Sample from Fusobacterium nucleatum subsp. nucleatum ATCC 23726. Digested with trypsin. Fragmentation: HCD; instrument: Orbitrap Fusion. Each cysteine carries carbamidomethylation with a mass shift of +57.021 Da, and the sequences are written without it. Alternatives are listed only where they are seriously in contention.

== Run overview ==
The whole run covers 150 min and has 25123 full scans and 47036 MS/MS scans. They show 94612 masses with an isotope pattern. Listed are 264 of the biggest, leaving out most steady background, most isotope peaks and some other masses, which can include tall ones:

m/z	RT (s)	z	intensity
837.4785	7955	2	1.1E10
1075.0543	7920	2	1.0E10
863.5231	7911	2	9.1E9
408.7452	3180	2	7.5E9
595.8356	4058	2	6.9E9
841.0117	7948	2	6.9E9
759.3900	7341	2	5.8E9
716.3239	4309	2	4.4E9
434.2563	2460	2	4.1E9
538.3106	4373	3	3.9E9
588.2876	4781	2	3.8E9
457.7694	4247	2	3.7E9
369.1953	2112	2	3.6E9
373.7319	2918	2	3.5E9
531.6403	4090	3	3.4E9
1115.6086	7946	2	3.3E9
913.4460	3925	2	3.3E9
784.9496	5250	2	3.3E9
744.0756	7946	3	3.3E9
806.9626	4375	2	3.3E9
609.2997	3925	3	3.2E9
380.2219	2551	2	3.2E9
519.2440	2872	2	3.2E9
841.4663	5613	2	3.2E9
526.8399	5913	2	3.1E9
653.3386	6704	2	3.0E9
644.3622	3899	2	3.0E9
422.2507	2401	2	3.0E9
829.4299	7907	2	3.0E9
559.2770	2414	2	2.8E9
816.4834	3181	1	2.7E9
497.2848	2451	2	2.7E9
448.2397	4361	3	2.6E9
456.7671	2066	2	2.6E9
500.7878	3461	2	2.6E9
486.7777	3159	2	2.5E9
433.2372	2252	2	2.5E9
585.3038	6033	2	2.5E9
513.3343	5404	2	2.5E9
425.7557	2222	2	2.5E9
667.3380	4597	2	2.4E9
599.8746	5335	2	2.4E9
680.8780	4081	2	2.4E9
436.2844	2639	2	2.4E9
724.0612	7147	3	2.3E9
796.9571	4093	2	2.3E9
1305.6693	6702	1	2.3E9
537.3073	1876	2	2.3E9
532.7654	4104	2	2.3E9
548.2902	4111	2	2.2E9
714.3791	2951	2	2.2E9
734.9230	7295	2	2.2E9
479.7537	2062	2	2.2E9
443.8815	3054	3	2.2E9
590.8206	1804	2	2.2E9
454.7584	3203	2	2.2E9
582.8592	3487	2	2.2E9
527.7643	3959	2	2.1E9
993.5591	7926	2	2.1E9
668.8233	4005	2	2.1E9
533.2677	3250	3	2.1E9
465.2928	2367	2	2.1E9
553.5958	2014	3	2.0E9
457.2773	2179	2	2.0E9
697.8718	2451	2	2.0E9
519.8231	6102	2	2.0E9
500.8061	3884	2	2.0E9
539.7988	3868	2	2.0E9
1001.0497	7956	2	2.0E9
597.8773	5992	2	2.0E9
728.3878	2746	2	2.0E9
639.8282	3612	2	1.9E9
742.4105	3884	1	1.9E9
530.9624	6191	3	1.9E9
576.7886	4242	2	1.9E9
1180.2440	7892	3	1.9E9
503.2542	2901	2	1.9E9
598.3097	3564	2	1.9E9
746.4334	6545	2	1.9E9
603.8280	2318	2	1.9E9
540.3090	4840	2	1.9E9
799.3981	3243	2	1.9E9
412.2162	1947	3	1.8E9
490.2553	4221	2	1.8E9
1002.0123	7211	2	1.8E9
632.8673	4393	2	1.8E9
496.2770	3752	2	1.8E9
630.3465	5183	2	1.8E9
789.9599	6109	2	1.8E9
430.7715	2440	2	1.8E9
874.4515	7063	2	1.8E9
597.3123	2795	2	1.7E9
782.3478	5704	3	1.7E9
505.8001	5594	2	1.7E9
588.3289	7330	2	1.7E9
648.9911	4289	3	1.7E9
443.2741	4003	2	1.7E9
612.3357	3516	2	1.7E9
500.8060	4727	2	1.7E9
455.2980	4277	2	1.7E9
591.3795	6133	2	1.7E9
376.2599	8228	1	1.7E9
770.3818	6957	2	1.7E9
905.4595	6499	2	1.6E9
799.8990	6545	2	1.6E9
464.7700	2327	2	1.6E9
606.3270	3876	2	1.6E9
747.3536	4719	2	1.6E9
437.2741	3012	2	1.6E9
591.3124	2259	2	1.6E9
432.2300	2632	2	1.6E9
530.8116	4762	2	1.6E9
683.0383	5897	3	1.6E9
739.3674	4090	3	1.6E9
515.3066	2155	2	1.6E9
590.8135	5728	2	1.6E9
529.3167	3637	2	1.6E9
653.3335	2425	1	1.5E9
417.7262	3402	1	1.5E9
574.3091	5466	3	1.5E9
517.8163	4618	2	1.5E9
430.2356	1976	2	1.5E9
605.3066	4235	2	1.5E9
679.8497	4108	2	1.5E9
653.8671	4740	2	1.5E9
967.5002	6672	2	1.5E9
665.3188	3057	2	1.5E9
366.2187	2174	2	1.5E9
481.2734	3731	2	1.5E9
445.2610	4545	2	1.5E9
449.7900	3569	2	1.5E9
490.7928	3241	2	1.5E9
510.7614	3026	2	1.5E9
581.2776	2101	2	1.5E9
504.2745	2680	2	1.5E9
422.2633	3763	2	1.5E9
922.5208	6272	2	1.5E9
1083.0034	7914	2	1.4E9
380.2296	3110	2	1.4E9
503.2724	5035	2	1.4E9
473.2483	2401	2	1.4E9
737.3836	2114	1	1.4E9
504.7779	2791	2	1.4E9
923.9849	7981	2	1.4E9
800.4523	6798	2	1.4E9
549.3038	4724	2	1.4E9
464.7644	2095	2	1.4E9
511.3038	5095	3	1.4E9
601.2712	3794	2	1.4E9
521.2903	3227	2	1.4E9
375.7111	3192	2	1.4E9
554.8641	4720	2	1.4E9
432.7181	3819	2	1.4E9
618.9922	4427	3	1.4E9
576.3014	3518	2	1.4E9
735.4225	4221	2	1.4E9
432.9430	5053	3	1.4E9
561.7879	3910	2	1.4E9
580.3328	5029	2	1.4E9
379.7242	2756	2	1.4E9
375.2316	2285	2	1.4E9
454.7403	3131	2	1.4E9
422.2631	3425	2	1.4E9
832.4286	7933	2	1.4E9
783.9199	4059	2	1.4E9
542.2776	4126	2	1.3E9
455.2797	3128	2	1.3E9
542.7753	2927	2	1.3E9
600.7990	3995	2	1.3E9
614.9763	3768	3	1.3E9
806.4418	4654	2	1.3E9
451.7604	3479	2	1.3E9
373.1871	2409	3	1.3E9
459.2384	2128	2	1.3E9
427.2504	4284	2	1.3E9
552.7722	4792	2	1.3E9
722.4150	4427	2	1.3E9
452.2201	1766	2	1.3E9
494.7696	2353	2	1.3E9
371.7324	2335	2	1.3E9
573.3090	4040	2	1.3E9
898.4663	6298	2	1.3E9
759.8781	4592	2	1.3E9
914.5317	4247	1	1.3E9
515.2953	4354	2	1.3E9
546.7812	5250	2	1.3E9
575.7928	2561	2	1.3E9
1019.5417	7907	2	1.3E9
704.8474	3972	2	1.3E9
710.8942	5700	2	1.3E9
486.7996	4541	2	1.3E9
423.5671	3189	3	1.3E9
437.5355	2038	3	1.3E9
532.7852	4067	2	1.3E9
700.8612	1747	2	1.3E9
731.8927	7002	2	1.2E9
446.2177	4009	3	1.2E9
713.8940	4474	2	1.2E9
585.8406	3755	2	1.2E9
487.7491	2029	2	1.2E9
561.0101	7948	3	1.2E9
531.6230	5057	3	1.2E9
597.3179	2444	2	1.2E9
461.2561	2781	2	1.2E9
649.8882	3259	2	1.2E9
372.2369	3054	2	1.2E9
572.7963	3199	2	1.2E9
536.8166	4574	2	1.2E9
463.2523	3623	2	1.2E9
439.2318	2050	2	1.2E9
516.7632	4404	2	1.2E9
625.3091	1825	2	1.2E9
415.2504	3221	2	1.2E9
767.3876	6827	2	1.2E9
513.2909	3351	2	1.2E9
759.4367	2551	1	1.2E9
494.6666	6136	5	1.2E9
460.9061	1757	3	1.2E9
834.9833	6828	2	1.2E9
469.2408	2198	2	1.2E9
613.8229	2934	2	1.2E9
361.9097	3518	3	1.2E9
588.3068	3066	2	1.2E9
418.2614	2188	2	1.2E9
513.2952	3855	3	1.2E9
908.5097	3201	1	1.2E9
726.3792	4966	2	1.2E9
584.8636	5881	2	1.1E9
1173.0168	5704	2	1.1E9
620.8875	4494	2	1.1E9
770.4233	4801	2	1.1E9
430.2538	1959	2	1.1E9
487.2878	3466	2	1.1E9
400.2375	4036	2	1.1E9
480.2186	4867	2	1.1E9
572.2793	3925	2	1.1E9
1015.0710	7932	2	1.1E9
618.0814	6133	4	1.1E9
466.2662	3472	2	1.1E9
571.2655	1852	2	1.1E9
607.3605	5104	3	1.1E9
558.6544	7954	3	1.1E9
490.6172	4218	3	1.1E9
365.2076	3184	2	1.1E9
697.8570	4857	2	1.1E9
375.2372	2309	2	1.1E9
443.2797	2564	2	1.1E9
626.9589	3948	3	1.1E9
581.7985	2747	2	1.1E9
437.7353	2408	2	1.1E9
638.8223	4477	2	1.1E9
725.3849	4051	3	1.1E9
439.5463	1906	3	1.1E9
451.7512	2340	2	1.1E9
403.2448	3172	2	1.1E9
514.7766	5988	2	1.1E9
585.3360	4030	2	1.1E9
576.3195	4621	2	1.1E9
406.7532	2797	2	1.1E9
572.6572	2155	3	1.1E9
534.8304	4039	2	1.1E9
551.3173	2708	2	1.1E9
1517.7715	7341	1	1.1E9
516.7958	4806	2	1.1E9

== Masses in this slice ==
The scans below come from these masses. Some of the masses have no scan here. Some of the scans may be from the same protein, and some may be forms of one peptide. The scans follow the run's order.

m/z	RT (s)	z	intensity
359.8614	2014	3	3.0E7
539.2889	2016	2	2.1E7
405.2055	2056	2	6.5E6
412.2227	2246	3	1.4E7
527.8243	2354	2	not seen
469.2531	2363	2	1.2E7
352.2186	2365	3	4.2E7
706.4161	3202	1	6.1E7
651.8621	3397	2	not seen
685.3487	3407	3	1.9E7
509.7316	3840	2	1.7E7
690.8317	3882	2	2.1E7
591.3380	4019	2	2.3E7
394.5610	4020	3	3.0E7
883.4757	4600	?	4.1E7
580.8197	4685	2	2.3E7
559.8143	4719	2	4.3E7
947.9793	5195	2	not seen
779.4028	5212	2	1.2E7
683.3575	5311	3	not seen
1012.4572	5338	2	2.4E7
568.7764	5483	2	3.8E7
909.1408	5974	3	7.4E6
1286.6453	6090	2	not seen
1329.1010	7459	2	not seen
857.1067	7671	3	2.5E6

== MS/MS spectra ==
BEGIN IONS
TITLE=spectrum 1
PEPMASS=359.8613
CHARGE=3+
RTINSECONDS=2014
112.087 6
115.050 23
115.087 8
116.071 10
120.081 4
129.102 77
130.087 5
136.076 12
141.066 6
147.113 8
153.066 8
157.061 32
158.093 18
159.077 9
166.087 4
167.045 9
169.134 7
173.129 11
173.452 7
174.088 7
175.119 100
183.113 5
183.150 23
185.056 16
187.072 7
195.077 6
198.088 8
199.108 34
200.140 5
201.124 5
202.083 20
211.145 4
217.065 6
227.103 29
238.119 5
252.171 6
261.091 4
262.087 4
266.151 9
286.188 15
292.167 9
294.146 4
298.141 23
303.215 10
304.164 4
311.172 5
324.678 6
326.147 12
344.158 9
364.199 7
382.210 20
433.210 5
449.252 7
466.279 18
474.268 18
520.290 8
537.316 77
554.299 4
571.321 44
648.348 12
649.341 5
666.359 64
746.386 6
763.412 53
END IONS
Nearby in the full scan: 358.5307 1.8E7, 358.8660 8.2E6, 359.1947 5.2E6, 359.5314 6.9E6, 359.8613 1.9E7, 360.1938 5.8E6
Sequences that fit:
#1 ISNPEAYKR | confident, 99%
From: Peptidase, M23 family (HMPREF0397_1428, D5RDZ3)
Matched peaks:
* 175.12 = y1
* 303.22 = y2
* 466.28 = y3
* 537.32 = y4
* 666.36 = y5
* 763.41 = y6
* 382.21 = y6(2+)
* 201.12 = b2
* 158.09 = y1-17
* 286.19 = y2-17
* 449.25 = y3-17
* 520.29 = y4-17
* 648.35 = y5-18
* 324.68 = y5-18(2+)
* 746.39 = y6-17
* 183.11 = b2-18
* 298.14 = b3-17
* 173.13 = a2
* 174.09 = int. SN-28
* 199.11 = int. PE-28
* 202.08 = int. SN
* 227.10 = int. PE
* 292.17 = int. YK
* 112.09 = imm R-17
* 136.08 = imm Y

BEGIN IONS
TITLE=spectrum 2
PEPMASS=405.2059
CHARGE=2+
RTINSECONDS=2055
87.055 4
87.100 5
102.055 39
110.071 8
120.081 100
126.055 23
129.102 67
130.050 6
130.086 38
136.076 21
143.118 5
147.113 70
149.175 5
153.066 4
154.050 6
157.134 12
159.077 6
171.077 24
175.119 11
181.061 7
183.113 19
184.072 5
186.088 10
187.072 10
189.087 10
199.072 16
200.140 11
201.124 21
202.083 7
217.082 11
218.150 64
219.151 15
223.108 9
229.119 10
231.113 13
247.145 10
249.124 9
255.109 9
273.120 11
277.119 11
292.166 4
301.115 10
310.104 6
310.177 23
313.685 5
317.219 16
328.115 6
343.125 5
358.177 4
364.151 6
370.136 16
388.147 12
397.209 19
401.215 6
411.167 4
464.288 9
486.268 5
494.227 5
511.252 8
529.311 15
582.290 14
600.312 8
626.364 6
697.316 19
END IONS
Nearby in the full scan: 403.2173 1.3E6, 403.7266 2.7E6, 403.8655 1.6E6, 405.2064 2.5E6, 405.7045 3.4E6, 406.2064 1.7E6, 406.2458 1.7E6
Sequences that fit:
#1 ESEFVAK | confident, 99%
From: Peptidase, M23 family (HMPREF0397_1428, D5RDZ3)
Matched peaks:
* 147.11 = y1
* 218.15 = y2
* 317.22 = y3
* 464.29 = y4
* 217.08 = b2
* 129.10 = y1-18
* 130.09 = y1-17
* 200.14 = y2-18
* 201.12 = y2-17
* 199.07 = b2-18
* 328.12 = b3-18
* 102.06 = a1
* 189.09 = a2
* 219.15 = int. FV-28
* 247.15 = int. FV
* 249.12 = int. EF-28
* 277.12 = int. EF
* 364.15 = int. SEF
* 120.08 = imm F
Probably co-isolated: LDANSYK (2+), giving b2 229.12, y2 310.18, y3 397.21, y4 511.25, y5 582.29, y6 697.32

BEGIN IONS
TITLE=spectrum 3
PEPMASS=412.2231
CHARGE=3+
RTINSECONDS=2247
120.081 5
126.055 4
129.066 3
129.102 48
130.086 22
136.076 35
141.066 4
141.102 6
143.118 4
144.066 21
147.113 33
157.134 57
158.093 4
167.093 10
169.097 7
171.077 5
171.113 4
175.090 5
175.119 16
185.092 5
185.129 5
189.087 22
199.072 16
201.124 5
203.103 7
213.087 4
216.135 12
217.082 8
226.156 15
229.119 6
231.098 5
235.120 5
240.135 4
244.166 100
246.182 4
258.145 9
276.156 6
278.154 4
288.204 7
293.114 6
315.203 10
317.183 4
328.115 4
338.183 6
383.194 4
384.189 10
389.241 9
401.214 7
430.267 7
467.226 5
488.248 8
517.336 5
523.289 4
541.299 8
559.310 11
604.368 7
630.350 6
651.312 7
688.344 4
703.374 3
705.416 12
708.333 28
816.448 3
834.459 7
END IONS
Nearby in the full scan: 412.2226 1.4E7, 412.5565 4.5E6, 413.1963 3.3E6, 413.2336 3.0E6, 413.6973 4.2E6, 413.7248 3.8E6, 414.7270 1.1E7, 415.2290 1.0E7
Sequences that fit:
#1 AIDTETSKLEK | confident, 99%
From: Peptidase, M23 family (HMPREF0397_1428, D5RDZ3)
Matched peaks:
* 147.11 = y1
* 276.16 = y2
* 389.24 = y3
* 517.34 = y4
* 604.37 = y5
* 705.42 = y6
* 834.46 = y7
* 185.13 = b2
* 129.10 = y1-18
* 130.09 = y1-17
* 258.15 = y2-18
* 816.45 = y7-18
* 383.19 = b4-18
* 157.13 = a2
* 317.18 = int. TSK
* 430.27 = int. TSKL

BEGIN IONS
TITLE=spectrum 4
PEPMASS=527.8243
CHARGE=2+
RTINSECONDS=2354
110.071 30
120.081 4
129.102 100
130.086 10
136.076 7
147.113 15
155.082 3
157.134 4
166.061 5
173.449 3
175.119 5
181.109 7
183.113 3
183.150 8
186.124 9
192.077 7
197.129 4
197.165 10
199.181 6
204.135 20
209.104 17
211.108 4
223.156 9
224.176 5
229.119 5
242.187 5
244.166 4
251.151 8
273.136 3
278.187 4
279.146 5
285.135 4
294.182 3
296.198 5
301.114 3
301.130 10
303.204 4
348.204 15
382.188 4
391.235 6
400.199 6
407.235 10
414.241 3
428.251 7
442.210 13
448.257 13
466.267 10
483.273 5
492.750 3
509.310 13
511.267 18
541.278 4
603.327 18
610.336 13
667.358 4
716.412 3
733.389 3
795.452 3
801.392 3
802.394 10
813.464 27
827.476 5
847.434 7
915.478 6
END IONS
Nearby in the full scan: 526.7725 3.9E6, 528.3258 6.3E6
Sequences that fit:
#1 KIPIHYVGK | confident, 99%
From: Protein translocase subunit SecY (secY, D5RFA9)
Matched peaks:
* 147.11 = y1
* 204.14 = y2
* 303.20 = y3
* 466.27 = y4
* 603.33 = y5
* 716.41 = y6
* 813.46 = y7
* 407.24 = y7(2+)
* 242.19 = b2
* 129.10 = y1-18
* 130.09 = y1-17
* 186.12 = y2-18
* 448.26 = y4-18
* 224.18 = b2-18
* 348.20 = int. PIH
* 400.20 = int. HYV
* 511.27 = int. PIHY
* 610.34 = int. PIHYV
* 667.36 = int. PIHYVG
* 110.07 = imm H
* 136.08 = imm Y

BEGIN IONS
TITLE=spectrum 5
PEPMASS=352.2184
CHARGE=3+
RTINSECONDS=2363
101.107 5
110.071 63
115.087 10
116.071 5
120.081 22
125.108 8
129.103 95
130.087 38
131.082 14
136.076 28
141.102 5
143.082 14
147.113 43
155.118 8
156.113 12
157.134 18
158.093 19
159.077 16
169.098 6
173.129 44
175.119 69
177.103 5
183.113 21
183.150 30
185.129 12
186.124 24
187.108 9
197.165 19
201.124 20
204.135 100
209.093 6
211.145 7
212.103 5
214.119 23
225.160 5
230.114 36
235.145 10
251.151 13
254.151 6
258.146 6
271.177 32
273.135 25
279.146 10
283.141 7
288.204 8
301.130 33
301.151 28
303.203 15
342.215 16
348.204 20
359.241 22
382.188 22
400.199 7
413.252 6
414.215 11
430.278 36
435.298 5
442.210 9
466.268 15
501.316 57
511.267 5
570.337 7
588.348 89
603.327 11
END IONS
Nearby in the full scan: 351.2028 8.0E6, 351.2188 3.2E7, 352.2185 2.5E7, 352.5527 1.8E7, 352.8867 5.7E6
The same neutral mass as scan 4, at another charge and at about the same time. Shared peaks include that scan's y1, y2, y3, y4 and y5.
Sequences that fit:
#1 KIPIHYVGK | confident, 99%
From: Protein translocase subunit SecY (secY, D5RFA9)
Matched peaks:
* 147.11 = y1
* 204.14 = y2
* 303.20 = y3
* 466.27 = y4
* 603.33 = y5
* 129.10 = y1-18
* 130.09 = y1-17
* 186.12 = y2-18
* 187.11 = y2-17
* 225.16 = b2-17
* 435.30 = b4-17
* 101.11 = a1
* 348.20 = int. PIH
* 400.20 = int. HYV
* 414.22 = int. IHY
* 511.27 = int. PIHY
* 110.07 = imm H
* 136.08 = imm Y
Probably co-isolated: LSAAAIR (2+), giving y1 175.12, b2 201.12, y2 288.20, y3 359.24, y4 430.28, y5 501.32, y6 588.35

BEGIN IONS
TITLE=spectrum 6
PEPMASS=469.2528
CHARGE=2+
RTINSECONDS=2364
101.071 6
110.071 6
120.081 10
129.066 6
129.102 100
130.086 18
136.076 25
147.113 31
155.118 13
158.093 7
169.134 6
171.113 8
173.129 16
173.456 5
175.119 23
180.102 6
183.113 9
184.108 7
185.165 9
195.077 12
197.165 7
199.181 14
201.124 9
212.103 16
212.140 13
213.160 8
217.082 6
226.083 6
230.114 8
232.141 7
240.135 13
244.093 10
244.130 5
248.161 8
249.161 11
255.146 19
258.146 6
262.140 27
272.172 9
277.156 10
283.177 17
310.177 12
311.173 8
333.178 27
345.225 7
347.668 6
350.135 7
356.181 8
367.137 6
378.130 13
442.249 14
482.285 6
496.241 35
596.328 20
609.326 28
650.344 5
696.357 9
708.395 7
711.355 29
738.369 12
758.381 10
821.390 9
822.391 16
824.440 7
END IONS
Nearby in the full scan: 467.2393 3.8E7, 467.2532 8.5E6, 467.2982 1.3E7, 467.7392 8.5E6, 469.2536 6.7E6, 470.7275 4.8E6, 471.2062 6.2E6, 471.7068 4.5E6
Sequences that fit:
#1 AGTVIYADK | confident, 99%
From: Peptidase, M23 family (HMPREF0397_1428, D5RDZ3)
Matched peaks:
* 147.11 = y1
* 262.14 = y2
* 333.18 = y3
* 496.24 = y4
* 609.33 = y5
* 708.40 = y6
* 129.07 = b2
* 230.11 = b3
* 129.10 = y1-18
* 130.09 = y1-17
* 244.13 = y2-18
* 212.10 = b3-18
* 311.17 = b4-18
* 101.07 = a2
* 240.14 = int. GTV-18
* 258.15 = int. GTV
* 350.14 = int. YAD
* 136.08 = imm Y

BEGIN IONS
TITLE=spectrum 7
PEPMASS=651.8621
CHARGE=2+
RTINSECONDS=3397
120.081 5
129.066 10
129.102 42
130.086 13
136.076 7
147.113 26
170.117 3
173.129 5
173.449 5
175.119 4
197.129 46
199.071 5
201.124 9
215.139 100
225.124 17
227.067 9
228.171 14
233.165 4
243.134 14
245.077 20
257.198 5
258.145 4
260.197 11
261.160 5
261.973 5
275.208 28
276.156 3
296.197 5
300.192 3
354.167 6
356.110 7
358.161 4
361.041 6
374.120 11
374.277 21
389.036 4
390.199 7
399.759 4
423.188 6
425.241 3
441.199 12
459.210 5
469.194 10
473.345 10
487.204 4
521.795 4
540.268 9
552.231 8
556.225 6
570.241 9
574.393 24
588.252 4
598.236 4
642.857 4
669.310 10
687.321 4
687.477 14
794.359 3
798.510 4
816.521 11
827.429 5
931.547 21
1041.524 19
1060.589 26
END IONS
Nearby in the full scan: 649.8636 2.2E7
Sequences that fit:
#1 EIEDEITVVKK | confident, 99%
From: Peptidase, M23 family (HMPREF0397_1428, D5RDZ3)
Matched peaks:
* 147.11 = y1
* 275.21 = y2
* 374.28 = y3
* 473.35 = y4
* 574.39 = y5
* 687.48 = y6
* 816.52 = y7
* 931.55 = y8
* 1060.59 = y9
* 243.13 = b2
* 487.20 = b4
* 129.10 = y1-18
* 130.09 = y1-17
* 257.20 = y2-18
* 798.51 = y7-18
* 399.76 = y7-18(2+)
* 521.80 = y9-18(2+)
* 225.12 = b2-18
* 354.17 = b3-18
* 469.19 = b4-18
* 598.24 = b5-18
* 215.14 = a2
* 459.21 = a4
* 642.86 = precursor-18(2+)
* 173.13 = int. TV-28
* 201.12 = int. TV
* 227.07 = int. ED-18
* 228.17 = int. VK
* 245.08 = int. ED
* 300.19 = int. TVV
* 356.11 = int. EDE-18
* 358.16 = int. IED
* 374.12 = int. EDE

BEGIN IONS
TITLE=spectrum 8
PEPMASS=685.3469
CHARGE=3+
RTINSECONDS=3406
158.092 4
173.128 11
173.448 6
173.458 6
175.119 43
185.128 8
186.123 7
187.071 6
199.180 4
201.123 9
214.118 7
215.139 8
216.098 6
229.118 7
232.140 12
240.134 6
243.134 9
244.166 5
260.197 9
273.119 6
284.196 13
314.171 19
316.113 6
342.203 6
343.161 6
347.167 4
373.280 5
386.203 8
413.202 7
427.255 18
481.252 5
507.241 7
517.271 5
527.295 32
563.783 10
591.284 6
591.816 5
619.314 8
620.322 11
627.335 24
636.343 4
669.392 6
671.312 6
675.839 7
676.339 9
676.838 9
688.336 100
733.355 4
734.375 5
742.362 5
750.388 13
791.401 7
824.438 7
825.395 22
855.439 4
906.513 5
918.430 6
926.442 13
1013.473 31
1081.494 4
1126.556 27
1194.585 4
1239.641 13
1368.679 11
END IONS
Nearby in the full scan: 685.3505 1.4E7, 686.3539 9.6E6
Sequences that fit:
#1 LSGSQNVEILSTHPSSQNR | confident, 99%
From: Peptidase, M48 family (HMPREF0397_1925, D5RFE0)
Matched peaks:
* 175.12 = y1
* 591.28 = y5
* 688.34 = y6
* 825.40 = y7
* 413.20 = y7(2+)
* 926.44 = y8
* 1013.47 = y9
* 507.24 = y9(2+)
* 1126.56 = y10
* 563.78 = y10(2+)
* 1239.64 = y11
* 620.32 = y11(2+)
* 1368.68 = y12
* 734.38 = y13(2+)
* 791.40 = y14(2+)
* 201.12 = b2
* 158.09 = y1-17
* 671.31 = y6-17
* 675.84 = y12-18(2+)
* 676.34 = y12-17(2+)
* 240.13 = b3-18
* 173.13 = a2
* 186.12 = int. NV-28
* 214.12 = int. NV
* 215.14 = int. EI-28
* 216.10 = int. SQ
* 229.12 = int. VE
* 243.13 = int. EI
* 273.12 = int. GSQ
* 342.20 = int. VEI
* 343.16 = int. NVE
* 676.84 = y12-17(2+) isotope

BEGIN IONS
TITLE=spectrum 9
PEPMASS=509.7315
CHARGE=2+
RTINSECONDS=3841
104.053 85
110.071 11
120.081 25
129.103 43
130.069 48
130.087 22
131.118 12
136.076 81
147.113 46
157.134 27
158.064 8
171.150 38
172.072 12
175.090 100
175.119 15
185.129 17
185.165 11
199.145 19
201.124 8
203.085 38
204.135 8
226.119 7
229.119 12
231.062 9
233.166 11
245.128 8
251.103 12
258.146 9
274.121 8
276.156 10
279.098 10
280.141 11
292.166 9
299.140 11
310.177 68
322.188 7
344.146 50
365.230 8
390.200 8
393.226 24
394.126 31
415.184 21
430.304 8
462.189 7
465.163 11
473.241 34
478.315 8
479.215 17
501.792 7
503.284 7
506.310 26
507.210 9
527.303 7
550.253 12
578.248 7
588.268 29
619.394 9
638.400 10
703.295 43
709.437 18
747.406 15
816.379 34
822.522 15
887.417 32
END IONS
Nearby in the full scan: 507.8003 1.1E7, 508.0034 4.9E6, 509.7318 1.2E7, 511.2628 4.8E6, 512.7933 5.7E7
Sequences that fit:
#1 MAIDDYYK | confident, 99%
From: Uncharacterized protein (HMPREF0397_0962, D5RCM7)
Matched peaks:
* 147.11 = y1
* 310.18 = y2
* 473.24 = y3
* 588.27 = y4
* 703.30 = y5
* 816.38 = y6
* 887.42 = y7
* 203.09 = b2
* 129.10 = y1-18
* 130.09 = y1-17
* 292.17 = y2-18
* 175.09 = a2
* 157.13 = int. AI-28
* 185.13 = int. AI
* 201.12 = int. ID-28
* 229.12 = int. ID
* 231.06 = int. DD
* 251.10 = int. DY-28
* 279.10 = int. DY
* 344.15 = int. IDD
* 394.13 = int. DDY
* 415.18 = int. AIDD
* 507.21 = int. IDDY
* 104.05 = imm M
* 136.08 = imm Y

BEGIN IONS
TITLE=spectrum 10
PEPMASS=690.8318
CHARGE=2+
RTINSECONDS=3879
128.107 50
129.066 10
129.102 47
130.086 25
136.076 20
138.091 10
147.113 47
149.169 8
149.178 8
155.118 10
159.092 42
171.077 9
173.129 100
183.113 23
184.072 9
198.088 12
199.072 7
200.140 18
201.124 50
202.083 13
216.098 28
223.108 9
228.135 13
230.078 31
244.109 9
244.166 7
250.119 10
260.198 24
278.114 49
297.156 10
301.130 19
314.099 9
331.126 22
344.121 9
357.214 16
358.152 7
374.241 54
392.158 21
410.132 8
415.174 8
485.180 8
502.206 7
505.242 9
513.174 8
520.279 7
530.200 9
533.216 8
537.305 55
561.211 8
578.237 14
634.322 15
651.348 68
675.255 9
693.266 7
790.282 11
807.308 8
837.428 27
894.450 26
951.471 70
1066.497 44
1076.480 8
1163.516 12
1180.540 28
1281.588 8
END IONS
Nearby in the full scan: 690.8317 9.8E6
Sequences that fit:
#1 VTNDGGWNYNIK | confident, 99%
From: Uncharacterized protein (HMPREF0397_0962, D5RCM7)
Matched peaks:
* 147.11 = y1
* 260.20 = y2
* 374.24 = y3
* 537.31 = y4
* 651.35 = y5
* 837.43 = y6
* 894.45 = y7
* 951.47 = y8
* 1066.50 = y9
* 1180.54 = y10
* 1281.59 = y11
* 201.12 = b2
* 129.10 = y1-18
* 130.09 = y1-17
* 357.21 = y3-17
* 520.28 = y4-17
* 634.32 = y5-17
* 1163.52 = y10-17
* 183.11 = b2-18
* 297.16 = b3-18
* 173.13 = a2
* 198.09 = int. TN-18
* 200.14 = int. NI-28
* 202.08 = int. ND-28
* 216.10 = int. TN
* 228.14 = int. NI
* 230.08 = int. ND
* 244.11 = int. GW
* 250.12 = int. NY-28
* 278.11 = int. NY
* 301.13 = int. WN
* 331.13 = int. TND
* 344.12 = int. NDGG
* 358.15 = int. GWN
* 392.16 = int. NYN
* 415.17 = int. GGWN
* 505.24 = int. NYNI
* 578.24 = int. WNYN
* 136.08 = imm Y
* 159.09 = imm W

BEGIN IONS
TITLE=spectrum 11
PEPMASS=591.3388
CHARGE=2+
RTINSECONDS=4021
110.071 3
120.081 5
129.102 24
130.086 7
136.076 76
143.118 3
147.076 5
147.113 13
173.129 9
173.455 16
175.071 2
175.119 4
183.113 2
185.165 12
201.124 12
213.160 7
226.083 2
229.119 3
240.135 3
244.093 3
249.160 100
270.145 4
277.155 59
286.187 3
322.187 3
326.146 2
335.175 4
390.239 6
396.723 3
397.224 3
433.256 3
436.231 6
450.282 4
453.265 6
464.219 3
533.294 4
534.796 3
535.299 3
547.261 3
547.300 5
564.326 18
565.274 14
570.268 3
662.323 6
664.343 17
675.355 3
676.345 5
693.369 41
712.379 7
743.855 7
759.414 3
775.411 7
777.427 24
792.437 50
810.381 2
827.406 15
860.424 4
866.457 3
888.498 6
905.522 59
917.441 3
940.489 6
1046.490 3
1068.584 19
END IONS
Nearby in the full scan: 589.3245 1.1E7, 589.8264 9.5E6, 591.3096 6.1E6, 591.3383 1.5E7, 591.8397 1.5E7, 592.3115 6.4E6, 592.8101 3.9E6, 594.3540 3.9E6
Sequences that fit:
#1 IYLVENFRK | confident, 99%
From: Uncharacterized protein (HMPREF0397_0962, D5RCM7)
Matched peaks:
* 147.11 = y1
* 450.28 = y3
* 564.33 = y4
* 693.37 = y5
* 792.44 = y6
* 396.72 = y6(2+)
* 905.52 = y7
* 453.27 = y7(2+)
* 1068.58 = y8
* 534.80 = y8(2+)
* 277.16 = b2
* 390.24 = b3
* 129.10 = y1-18
* 130.09 = y1-17
* 286.19 = y2-17
* 433.26 = y3-17
* 547.30 = y4-17
* 675.36 = y5-18
* 676.35 = y5-17
* 775.41 = y6-17
* 888.50 = y7-17
* 249.16 = a2
* 185.17 = int. LV-28
* 201.12 = int. VE-28
* 213.16 = int. LV
* 226.08 = int. EN-18
* 229.12 = int. VE
* 244.09 = int. EN
* 547.26 = int. ENFR
* 120.08 = imm F
* 136.08 = imm Y
* 535.30 = y8(2+) isotope
Probably co-isolated: SSIYSYRGPGLEEGMK (3+), giving b2 175.07, y3 335.18, y4 464.22, y8 860.42, y9 917.44

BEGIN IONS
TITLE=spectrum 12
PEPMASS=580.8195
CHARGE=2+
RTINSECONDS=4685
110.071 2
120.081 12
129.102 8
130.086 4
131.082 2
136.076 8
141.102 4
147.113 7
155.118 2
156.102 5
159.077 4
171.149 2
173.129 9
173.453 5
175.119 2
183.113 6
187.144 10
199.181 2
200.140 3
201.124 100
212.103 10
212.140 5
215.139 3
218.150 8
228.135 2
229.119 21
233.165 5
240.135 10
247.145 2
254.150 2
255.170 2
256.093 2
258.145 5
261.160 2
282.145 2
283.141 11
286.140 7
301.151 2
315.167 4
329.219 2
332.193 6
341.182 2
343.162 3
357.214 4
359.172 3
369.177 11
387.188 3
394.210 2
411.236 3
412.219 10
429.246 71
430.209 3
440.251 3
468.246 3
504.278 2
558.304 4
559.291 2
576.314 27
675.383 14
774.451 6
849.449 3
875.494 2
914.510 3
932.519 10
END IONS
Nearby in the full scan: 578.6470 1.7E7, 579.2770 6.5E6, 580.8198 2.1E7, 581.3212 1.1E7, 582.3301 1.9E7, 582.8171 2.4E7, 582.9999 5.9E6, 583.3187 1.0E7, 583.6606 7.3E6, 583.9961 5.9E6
Sequences that fit:
#1 DIGTVVFPNAK | confident, 99%
From: Cytidylate kinase (cmk, Q8RII8)
Matched peaks:
* 147.11 = y1
* 218.15 = y2
* 332.19 = y3
* 429.25 = y4
* 576.31 = y5
* 675.38 = y6
* 774.45 = y7
* 875.49 = y8
* 932.52 = y9
* 229.12 = b2
* 286.14 = b3
* 387.19 = b4
* 129.10 = y1-18
* 130.09 = y1-17
* 200.14 = y2-18
* 315.17 = y3-17
* 411.24 = y4-18
* 412.22 = y4-17
* 559.29 = y5-17
* 914.51 = y9-18
* 369.18 = b4-18
* 468.25 = b5-18
* 201.12 = a2
* 258.15 = a3
* 131.08 = int. GT-28
* 159.08 = int. GT
* 212.10 = int. PN
* 247.15 = int. VF
* 283.14 = int. PNA
* 357.21 = int. GTVV
* 359.17 = int. FPN
* 430.21 = int. FPNA
* 120.08 = imm F

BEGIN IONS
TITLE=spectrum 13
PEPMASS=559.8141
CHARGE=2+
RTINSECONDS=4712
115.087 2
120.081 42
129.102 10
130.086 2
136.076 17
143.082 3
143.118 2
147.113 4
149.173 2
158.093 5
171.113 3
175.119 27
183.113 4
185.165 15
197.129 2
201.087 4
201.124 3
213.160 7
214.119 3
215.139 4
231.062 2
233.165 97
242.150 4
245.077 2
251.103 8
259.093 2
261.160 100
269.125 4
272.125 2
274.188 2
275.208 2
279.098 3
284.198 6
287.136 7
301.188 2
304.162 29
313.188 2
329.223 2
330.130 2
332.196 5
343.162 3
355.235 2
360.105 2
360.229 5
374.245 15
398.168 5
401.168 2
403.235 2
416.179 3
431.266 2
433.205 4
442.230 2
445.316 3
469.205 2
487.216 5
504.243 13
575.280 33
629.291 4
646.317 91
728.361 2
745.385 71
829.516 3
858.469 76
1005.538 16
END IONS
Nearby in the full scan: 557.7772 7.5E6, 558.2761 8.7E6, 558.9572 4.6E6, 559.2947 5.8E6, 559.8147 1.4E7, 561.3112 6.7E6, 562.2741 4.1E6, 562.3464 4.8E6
Sequences that fit:
#1 IFLVAAAEER | confident, 99%
From: Cytidylate kinase (cmk, Q8RII8)
Matched peaks:
* 175.12 = y1
* 304.16 = y2
* 433.21 = y3
* 504.24 = y4
* 575.28 = y5
* 646.32 = y6
* 745.39 = y7
* 858.47 = y8
* 1005.54 = y9
* 261.16 = b2
* 374.25 = b3
* 158.09 = y1-17
* 287.14 = y2-17
* 416.18 = y3-17
* 487.22 = y4-17
* 629.29 = y6-17
* 728.36 = y7-17
* 233.17 = a2
* 115.09 = int. AA-28
* 143.08 = int. AA
* 143.12 = int. VA-28
* 171.11 = int. VA
* 185.17 = int. LV-28
* 201.09 = int. AE
* 213.16 = int. LV
* 214.12 = int. AAA
* 242.15 = int. VAA
* 259.09 = int. EE
* 272.13 = int. AAE
* 284.20 = int. LVA
* 313.19 = int. VAAA
* 330.13 = int. AEE
* 343.16 = int. AAAE
* 355.24 = int. LVAA
* 360.23 = int. FLV
* 401.17 = int. AAEE
* 431.27 = int. FLVA
* 120.08 = imm F

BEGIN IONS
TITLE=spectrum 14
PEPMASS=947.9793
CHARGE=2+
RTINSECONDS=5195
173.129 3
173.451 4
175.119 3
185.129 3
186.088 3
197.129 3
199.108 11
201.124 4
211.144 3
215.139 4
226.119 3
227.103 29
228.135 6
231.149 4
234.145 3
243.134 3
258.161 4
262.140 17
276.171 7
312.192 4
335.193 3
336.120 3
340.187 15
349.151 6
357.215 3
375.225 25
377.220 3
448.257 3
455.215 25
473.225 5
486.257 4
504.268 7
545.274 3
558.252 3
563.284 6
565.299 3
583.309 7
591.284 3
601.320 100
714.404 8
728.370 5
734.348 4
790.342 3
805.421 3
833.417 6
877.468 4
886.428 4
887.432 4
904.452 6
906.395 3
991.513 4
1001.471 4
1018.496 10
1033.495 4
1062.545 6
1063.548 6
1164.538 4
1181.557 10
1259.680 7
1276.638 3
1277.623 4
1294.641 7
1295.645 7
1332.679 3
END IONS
Sequences that fit:
#1 KFTADGNVANYIPELDK | confident, 99%
From: Glutaminase (glsA, Q8RDV3)
Matched peaks:
* 262.14 = y2
* 375.23 = y3
* 504.27 = y4
* 601.32 = y5
* 714.40 = y6
* 877.47 = y7
* 991.51 = y8
* 1062.55 = y9
* 1332.68 = y12
* 276.17 = b2
* 377.22 = b3
* 448.26 = b4
* 563.28 = b5
* 734.35 = b7
* 833.42 = b8
* 904.45 = b9
* 1018.50 = b10
* 1181.56 = b11
* 591.28 = b11(2+)
* 1294.64 = b12
* 357.22 = y3-18
* 486.26 = y4-18
* 583.31 = y5-18
* 258.16 = b2-18
* 545.27 = b5-18
* 887.43 = b9-17
* 1001.47 = b10-17
* 1164.54 = b11-17
* 1276.64 = b12-18
* 1277.62 = b12-17
* 805.42 = a8
* 186.09 = int. AN
* 199.11 = int. PE-28
* 211.14 = int. IP
* 215.14 = int. EL-28
* 227.10 = int. PE
* 243.13 = int. EL
* 340.19 = int. IPE
* 349.15 = int. ANY
* 455.22 = int. PELD
* 1063.55 = y9 isotope
* 1295.65 = b12 isotope

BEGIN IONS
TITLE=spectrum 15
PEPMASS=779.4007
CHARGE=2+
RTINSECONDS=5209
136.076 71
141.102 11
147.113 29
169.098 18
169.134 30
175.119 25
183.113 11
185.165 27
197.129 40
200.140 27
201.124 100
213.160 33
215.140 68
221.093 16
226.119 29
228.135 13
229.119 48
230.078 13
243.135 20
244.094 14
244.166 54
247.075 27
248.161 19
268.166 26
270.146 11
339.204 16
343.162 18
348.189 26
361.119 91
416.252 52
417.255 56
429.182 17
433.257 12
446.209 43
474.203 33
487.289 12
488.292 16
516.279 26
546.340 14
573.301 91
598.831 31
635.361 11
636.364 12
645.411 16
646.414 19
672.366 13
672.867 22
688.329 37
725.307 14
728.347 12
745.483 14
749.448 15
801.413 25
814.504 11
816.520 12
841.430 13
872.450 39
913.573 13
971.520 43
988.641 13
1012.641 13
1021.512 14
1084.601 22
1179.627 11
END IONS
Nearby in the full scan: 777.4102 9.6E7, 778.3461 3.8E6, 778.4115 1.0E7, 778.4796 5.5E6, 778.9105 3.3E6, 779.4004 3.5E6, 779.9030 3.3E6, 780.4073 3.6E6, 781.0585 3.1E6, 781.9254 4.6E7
Sequences that fit:
#1 MDNIIVAIDGPAGSGK | tentative, 50%
#2 MDNLIVAIDGPAGSGK | tentative, 50%
The sequence fits with Ile and with Leu.
From: Cytidylate kinase (cmk, Q8RII8)
Matched peaks (first sequence):
* 147.11 = y1
* 348.19 = y4
* 516.28 = y6
* 573.30 = y7
* 688.33 = y8
* 801.41 = y9
* 872.45 = y10
* 971.52 = y11
* 1084.60 = y12
* 247.08 = b2
* 361.12 = b3
* 474.20 = b4
* 446.21 = a4
* 226.12 = int. GPA
* 343.16 = int. DNI

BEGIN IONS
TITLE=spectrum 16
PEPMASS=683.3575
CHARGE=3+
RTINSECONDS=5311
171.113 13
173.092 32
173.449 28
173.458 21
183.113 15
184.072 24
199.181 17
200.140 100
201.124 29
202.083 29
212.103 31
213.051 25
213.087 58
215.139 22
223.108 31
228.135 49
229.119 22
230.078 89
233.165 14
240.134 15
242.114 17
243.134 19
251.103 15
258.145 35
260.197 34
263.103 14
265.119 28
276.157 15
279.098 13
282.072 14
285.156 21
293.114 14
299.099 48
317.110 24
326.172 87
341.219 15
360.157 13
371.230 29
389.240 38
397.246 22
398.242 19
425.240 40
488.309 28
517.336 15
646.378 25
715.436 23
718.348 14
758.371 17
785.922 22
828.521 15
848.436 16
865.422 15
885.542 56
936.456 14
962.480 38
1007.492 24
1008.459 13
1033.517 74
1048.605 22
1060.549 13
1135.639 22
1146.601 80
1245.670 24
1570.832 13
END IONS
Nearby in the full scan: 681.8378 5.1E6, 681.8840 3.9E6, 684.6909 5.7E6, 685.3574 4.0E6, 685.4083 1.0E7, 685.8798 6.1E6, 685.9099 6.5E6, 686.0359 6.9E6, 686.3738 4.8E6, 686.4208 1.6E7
Sequences that fit:
#1 ATGTFPDLVLANSDEKLEK | confident, 99%
From: Uncharacterized protein (HMPREF0397_0962, D5RCM7)
Matched peaks:
* 276.16 = y2
* 389.24 = y3
* 517.34 = y4
* 646.38 = y5
* 848.44 = y7
* 962.48 = y8
* 1033.52 = y9
* 1146.60 = y10
* 1245.67 = y11
* 1570.83 = y14
* 785.92 = y14(2+)
* 173.09 = b2
* 258.15 = y2-18
* 371.23 = y3-18
* 212.10 = b3-18
* 299.10 = int. NSD-18
* 317.11 = int. NSD
* 326.17 = int. PDL
* 360.16 = int. FPD
* 398.24 = int. VLAN
* 425.24 = int. PDLV

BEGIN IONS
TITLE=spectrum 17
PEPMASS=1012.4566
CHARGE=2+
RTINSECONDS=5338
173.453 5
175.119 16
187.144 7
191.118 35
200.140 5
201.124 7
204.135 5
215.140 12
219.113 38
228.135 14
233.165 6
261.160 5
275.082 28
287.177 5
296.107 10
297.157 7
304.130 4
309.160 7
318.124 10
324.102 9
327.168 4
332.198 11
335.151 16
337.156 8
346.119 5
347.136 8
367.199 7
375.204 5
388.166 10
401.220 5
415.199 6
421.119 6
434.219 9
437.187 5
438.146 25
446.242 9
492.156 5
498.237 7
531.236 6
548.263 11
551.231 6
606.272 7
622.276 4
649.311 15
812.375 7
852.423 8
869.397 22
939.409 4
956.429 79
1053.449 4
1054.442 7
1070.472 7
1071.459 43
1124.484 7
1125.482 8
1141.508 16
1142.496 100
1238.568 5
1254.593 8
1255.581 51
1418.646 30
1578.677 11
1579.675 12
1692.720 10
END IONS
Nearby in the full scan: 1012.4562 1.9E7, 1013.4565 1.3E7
Sequences that fit:
#1 AFINCYIANSGYTNVCR selected as M+1 | fairly confident, 90%
From: Glutaconate CoA-transferase subunit A (gctA, D5RC25)
Matched peaks:
* 175.12 = y1
* 335.15 = y2
* 434.22 = y3
* 548.26 = y4
* 649.31 = y5
* 812.38 = y6
* 869.40 = y7
* 956.43 = y8
* 1070.47 = y9
* 1141.51 = y10
* 1254.59 = y11
* 219.11 = b2
* 332.20 = b3
* 446.24 = b4
* 606.27 = b5
* 318.12 = y2-17
* 531.24 = y4-17
* 939.41 = y8-17
* 1053.45 = y9-17
* 1124.48 = y10-17
* 191.12 = a2
* 375.20 = int. FIN
* 388.17 = int. INC
* 437.19 = int. CYI
* 438.15 = int. NCY
* 551.23 = int. INCY
* 1125.48 = y10-17 isotope

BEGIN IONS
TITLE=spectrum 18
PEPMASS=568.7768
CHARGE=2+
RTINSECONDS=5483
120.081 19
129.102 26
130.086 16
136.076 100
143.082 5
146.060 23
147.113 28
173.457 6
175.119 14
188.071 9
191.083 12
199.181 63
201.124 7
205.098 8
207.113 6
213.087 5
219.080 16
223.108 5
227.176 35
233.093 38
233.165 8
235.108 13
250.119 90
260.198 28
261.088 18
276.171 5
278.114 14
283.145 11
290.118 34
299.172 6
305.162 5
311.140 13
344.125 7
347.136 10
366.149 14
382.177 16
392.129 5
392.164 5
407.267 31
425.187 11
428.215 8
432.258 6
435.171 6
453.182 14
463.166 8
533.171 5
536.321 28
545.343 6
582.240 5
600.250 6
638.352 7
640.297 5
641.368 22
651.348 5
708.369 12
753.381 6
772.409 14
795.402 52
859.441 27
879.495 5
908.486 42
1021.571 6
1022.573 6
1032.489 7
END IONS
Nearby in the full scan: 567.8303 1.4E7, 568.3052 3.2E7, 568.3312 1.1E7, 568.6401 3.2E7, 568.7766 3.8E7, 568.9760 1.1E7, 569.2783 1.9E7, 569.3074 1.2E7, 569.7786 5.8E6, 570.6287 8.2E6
Sequences that fit:
#1 NYSMAYFLK | confident, 99%
From: Glutaminase (glsA, Q8RDV3)
Matched peaks:
* 147.11 = y1
* 260.20 = y2
* 407.27 = y3
* 641.37 = y5
* 772.41 = y6
* 859.44 = y7
* 278.11 = b2
* 129.10 = y1-18
* 130.09 = y1-17
* 261.09 = b2-17
* 347.14 = b3-18
* 250.12 = a2
* 290.12 = int. SMA
* 366.15 = int. MAY
* 382.18 = int. AYF
* 453.18 = int. YSMA
* 120.08 = imm F
* 136.08 = imm Y
Probably co-isolated: ILISGDTLFR (2+), giving y1 175.12, b2 227.18, y4 536.32, y5 651.35, y6 708.37, y7 795.40, y8 908.49, y9 1021.57

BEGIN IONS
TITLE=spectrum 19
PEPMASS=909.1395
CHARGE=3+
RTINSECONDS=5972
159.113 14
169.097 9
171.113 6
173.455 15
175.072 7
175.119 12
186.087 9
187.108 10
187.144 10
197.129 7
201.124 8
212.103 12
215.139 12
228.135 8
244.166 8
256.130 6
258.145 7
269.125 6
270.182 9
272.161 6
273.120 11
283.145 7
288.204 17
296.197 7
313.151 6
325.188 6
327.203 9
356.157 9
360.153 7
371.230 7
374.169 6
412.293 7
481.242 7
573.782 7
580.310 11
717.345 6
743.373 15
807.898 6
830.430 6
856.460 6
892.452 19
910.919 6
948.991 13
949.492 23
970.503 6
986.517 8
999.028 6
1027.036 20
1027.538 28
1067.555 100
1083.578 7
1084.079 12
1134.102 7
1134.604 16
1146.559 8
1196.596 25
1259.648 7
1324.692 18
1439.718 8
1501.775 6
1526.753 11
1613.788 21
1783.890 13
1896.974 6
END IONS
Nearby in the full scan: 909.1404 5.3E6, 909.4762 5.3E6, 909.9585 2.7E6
Sequences that fit:
#1 VSSGQTIGVLGLSSDKEPNLYYELR | confident, 99%
From: Peptidase, M23 family (HMPREF0397_1428, D5RDZ3)
Matched peaks:
* 175.12 = y1
* 288.20 = y2
* 580.31 = y4
* 743.37 = y5
* 856.46 = y6
* 970.50 = y7
* 1067.56 = y8
* 1196.60 = y9
* 1324.69 = y10
* 1439.72 = y11
* 1526.75 = y12
* 1613.79 = y13
* 1783.89 = y15
* 892.45 = y15(2+)
* 1896.97 = y16
* 948.99 = y16(2+)
* 1027.04 = y18(2+)
* 1083.58 = y19(2+)
* 1134.10 = y20(2+)
* 187.11 = b2
* 169.10 = b2-18
* 256.13 = b3-18
* 313.15 = b4-18
* 159.11 = a2
* 171.11 = int. IG
* 175.07 = int. SS
* 186.09 = int. GQ
* 187.14 = int. TI-28
* 197.13 = int. TI-18
* 201.12 = int. LS
* 212.10 = int. PN
* 215.14 = int. TI
* 228.14 = int. NL
* 258.15 = int. KE
* 270.18 = int. IGV
* 272.16 = int. TIG
* 273.12 = int. SGQ
* 325.19 = int. PNL
* 327.20 = int. GVLG
* 360.15 = int. SSGQ
* 371.23 = int. TIGV
* 374.17 = int. SGQT
* 949.49 = y16(2+) isotope
* 1027.54 = y18(2+) isotope
* 1084.08 = y19(2+) isotope
* 1134.60 = y20(2+) isotope

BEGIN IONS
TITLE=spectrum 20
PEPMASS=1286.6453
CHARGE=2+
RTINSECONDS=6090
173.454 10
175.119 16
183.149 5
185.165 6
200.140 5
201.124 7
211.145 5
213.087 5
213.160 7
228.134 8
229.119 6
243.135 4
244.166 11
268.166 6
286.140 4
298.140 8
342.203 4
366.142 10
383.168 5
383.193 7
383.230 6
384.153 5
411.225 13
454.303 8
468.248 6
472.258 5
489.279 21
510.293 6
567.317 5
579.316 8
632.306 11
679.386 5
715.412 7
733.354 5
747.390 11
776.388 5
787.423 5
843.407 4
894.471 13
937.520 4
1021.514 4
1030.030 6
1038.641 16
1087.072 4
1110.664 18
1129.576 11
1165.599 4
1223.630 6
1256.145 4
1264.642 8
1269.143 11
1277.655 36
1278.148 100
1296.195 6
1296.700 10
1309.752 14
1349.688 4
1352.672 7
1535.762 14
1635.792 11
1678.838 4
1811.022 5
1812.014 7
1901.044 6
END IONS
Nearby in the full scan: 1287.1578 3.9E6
Sequences that fit:
#1 QGGGTIPGIRPGEETVEYLEGVASR | fairly confident, 90%
From: Protein translocase subunit SecY (secY, D5RFA9)
Matched peaks:
* 175.12 = y1
* 489.28 = y5
* 894.47 = y8
* 1223.63 = y11
* 1352.67 = y12
* 1635.79 = y15
* 1030.03 = y19(2+)
* 1165.60 = y22(2+)
* 937.52 = b10
* 1349.69 = b14
* 1678.84 = b17
* 1021.51 = y19-17(2+)
* 383.17 = b5-18
* 384.15 = b5-17
* 1277.66 = precursor-18(2+)
* 1278.15 = precursor-17(2+)
* 183.15 = int. IP-28
* 201.12 = int. TV
* 211.15 = int. IP
* 228.13 = int. GVA
* 229.12 = int. VE
* 243.14 = int. LE
* 268.17 = int. IPG
* 286.14 = int. EGV

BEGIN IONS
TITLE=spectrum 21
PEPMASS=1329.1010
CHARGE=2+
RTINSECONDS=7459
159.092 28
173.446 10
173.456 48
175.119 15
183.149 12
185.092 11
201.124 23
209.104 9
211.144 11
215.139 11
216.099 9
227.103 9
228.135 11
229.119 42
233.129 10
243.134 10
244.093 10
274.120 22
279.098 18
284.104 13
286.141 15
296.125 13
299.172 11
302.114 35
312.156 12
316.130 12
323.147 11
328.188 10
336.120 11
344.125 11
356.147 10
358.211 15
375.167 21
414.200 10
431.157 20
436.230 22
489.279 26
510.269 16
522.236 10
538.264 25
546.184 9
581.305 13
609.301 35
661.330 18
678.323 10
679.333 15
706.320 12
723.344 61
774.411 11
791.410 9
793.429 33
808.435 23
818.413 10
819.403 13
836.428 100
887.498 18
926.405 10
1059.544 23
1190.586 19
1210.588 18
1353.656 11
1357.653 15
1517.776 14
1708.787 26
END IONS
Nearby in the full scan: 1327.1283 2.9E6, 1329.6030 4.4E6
Sequences that fit:
#1 TGEIHANLPYNFFEQGIDWENY | fairly confident, 90%
From: Uncharacterized protein (HMPREF0397_0962, D5RCM7)
Matched peaks:
* 296.13 = y2
* 538.26 = b5
* 609.30 = b6
* 723.34 = b7
* 836.43 = b8
* 1210.59 = b11
* 1357.65 = b12
* 679.33 = b12(2+)
* 279.10 = y2-17
* 706.32 = b7-17
* 818.41 = b8-18
* 819.40 = b8-17
* 510.27 = a5
* 581.31 = a6
* 808.44 = a8
* 286.14 = int. GID
* 299.17 = int. ANL
* 323.15 = int. HAN
* 375.17 = int. PYN
* 414.20 = int. QGID
* 431.16 = int. DWE
* 436.23 = int. IHAN
* 522.24 = int. PYNF
* 159.09 = imm W

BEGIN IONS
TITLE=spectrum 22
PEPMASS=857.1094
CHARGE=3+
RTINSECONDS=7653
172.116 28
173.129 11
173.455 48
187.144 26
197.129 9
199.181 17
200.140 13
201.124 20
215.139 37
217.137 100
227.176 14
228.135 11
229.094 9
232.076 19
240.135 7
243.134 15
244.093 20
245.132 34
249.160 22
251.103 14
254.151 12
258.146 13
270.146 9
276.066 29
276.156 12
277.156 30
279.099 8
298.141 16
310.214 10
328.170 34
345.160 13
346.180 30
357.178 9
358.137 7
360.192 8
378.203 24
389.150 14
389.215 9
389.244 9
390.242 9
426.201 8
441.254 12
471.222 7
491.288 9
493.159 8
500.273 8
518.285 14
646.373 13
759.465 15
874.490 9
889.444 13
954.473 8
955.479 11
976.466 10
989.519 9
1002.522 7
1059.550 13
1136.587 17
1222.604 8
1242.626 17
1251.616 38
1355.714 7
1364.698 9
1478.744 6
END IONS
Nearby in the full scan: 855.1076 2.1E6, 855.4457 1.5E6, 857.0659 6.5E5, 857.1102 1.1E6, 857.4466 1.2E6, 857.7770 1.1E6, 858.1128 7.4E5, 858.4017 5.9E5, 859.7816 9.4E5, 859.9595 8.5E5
Sequences that fit:
#1 MITLYLLENNIDFDDLKEIEK | confident, 99%
From: Cytidylate kinase (cmk, Q8RII8) (or a close relative)
Matched peaks:
* 276.16 = y2
* 389.24 = y3
* 518.29 = y4
* 646.37 = y5
* 759.47 = y6
* 874.49 = y7
* 989.52 = y8
* 1136.59 = y9
* 1251.62 = y10
* 1364.70 = y11
* 1478.74 = y12
* 245.13 = b2
* 346.18 = b3
* 258.15 = y2-18
* 500.27 = y4-18
* 328.17 = b3-18
* 441.25 = b4-18
* 217.14 = a2
* 357.18 = int. LEN
* 358.14 = int. ENN
* 360.19 = int. TLY-18
* 378.20 = int. TLY
* 390.24 = int. LYL
* 471.22 = int. LENN
* 491.29 = int. ITLY
* 493.16 = int. DFDD

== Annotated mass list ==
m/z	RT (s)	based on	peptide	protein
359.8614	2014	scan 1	ISNPEAYKR	Peptidase, M23 family (D5RDZ3)
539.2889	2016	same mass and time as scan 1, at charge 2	ISNPEAYKR	Peptidase, M23 family (D5RDZ3)
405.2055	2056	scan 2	ESEFVAK	Peptidase, M23 family (D5RDZ3)
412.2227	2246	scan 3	AIDTETSKLEK	Peptidase, M23 family (D5RDZ3)
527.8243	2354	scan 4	KIPIHYVGK	secY
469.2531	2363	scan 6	AGTVIYADK	Peptidase, M23 family (D5RDZ3)
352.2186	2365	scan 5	KIPIHYVGK	secY
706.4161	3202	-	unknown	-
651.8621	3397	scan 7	EIEDEITVVKK	Peptidase, M23 family (D5RDZ3)
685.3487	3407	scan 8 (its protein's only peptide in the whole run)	LSGSQNVEILSTHPSSQNR	Peptidase, M48 family (D5RFE0) (rests on one peptide)
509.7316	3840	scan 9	MAIDDYYK	Uncharacterized protein (D5RCM7)
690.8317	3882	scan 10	VTNDGGWNYNIK	Uncharacterized protein (D5RCM7)
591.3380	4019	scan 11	IYLVENFRK	Uncharacterized protein (D5RCM7)
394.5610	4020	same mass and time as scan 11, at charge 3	IYLVENFRK	Uncharacterized protein (D5RCM7)
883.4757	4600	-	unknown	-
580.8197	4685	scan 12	DIGTVVFPNAK	cmk
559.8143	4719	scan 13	IFLVAAAEER	cmk
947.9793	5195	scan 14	KFTADGNVANYIPELDK	glsA
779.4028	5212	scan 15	MDNIIVAIDGPAGSGK (I or L uncertain)	cmk
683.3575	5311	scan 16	ATGTFPDLVLANSDEKLEK	Uncharacterized protein (D5RCM7)
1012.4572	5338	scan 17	AFINCYIANSGYTNVCR selected as M+1	gctA
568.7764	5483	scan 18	NYSMAYFLK	glsA
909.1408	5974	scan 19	VSSGQTIGVLGLSSDKEPNLYYELR	Peptidase, M23 family (D5RDZ3)
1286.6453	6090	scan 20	QGGGTIPGIRPGEETVEYLEGVASR	secY
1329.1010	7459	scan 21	TGEIHANLPYNFFEQGIDWENY	Uncharacterized protein (D5RCM7)
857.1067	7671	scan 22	MITLYLLENNIDFDDLKEIEK	cmk (or a close relative)

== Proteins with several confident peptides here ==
- Scans 1, 2, 3, 6, 7 and 19: 6 peptides of Peptidase, M23 family (HMPREF0397_1428, D5RDZ3). These scans cover residues 62-72, 90-100, 120-126, 289-297, 341-349 and 383-407 of its 419 residues.
- Scans 4, 5 and 20: 2 peptides of Protein translocase subunit SecY (secY, D5RFA9). These scans cover residues 238-246 and 341-365 of its 426 residues.
- Scans 9, 10, 11, 16 and 21: 5 peptides of Uncharacterized protein (HMPREF0397_0962, D5RCM7). These scans cover residues 64-90 and 126-168 of its 168 residues.
- Scans 12, 13, 15 and 22: 4 peptides of Cytidylate kinase (cmk, Q8RII8). These scans cover residues 1-16, 40-60, 126-136 and 139-148 of its 218 residues. 1 of the peptides could also come from a close relative.
- Scans 14 and 18: 2 peptides of Glutaminase (glsA, Q8RDV3). These scans cover residues 14-30 and 165-173 of its 304 residues.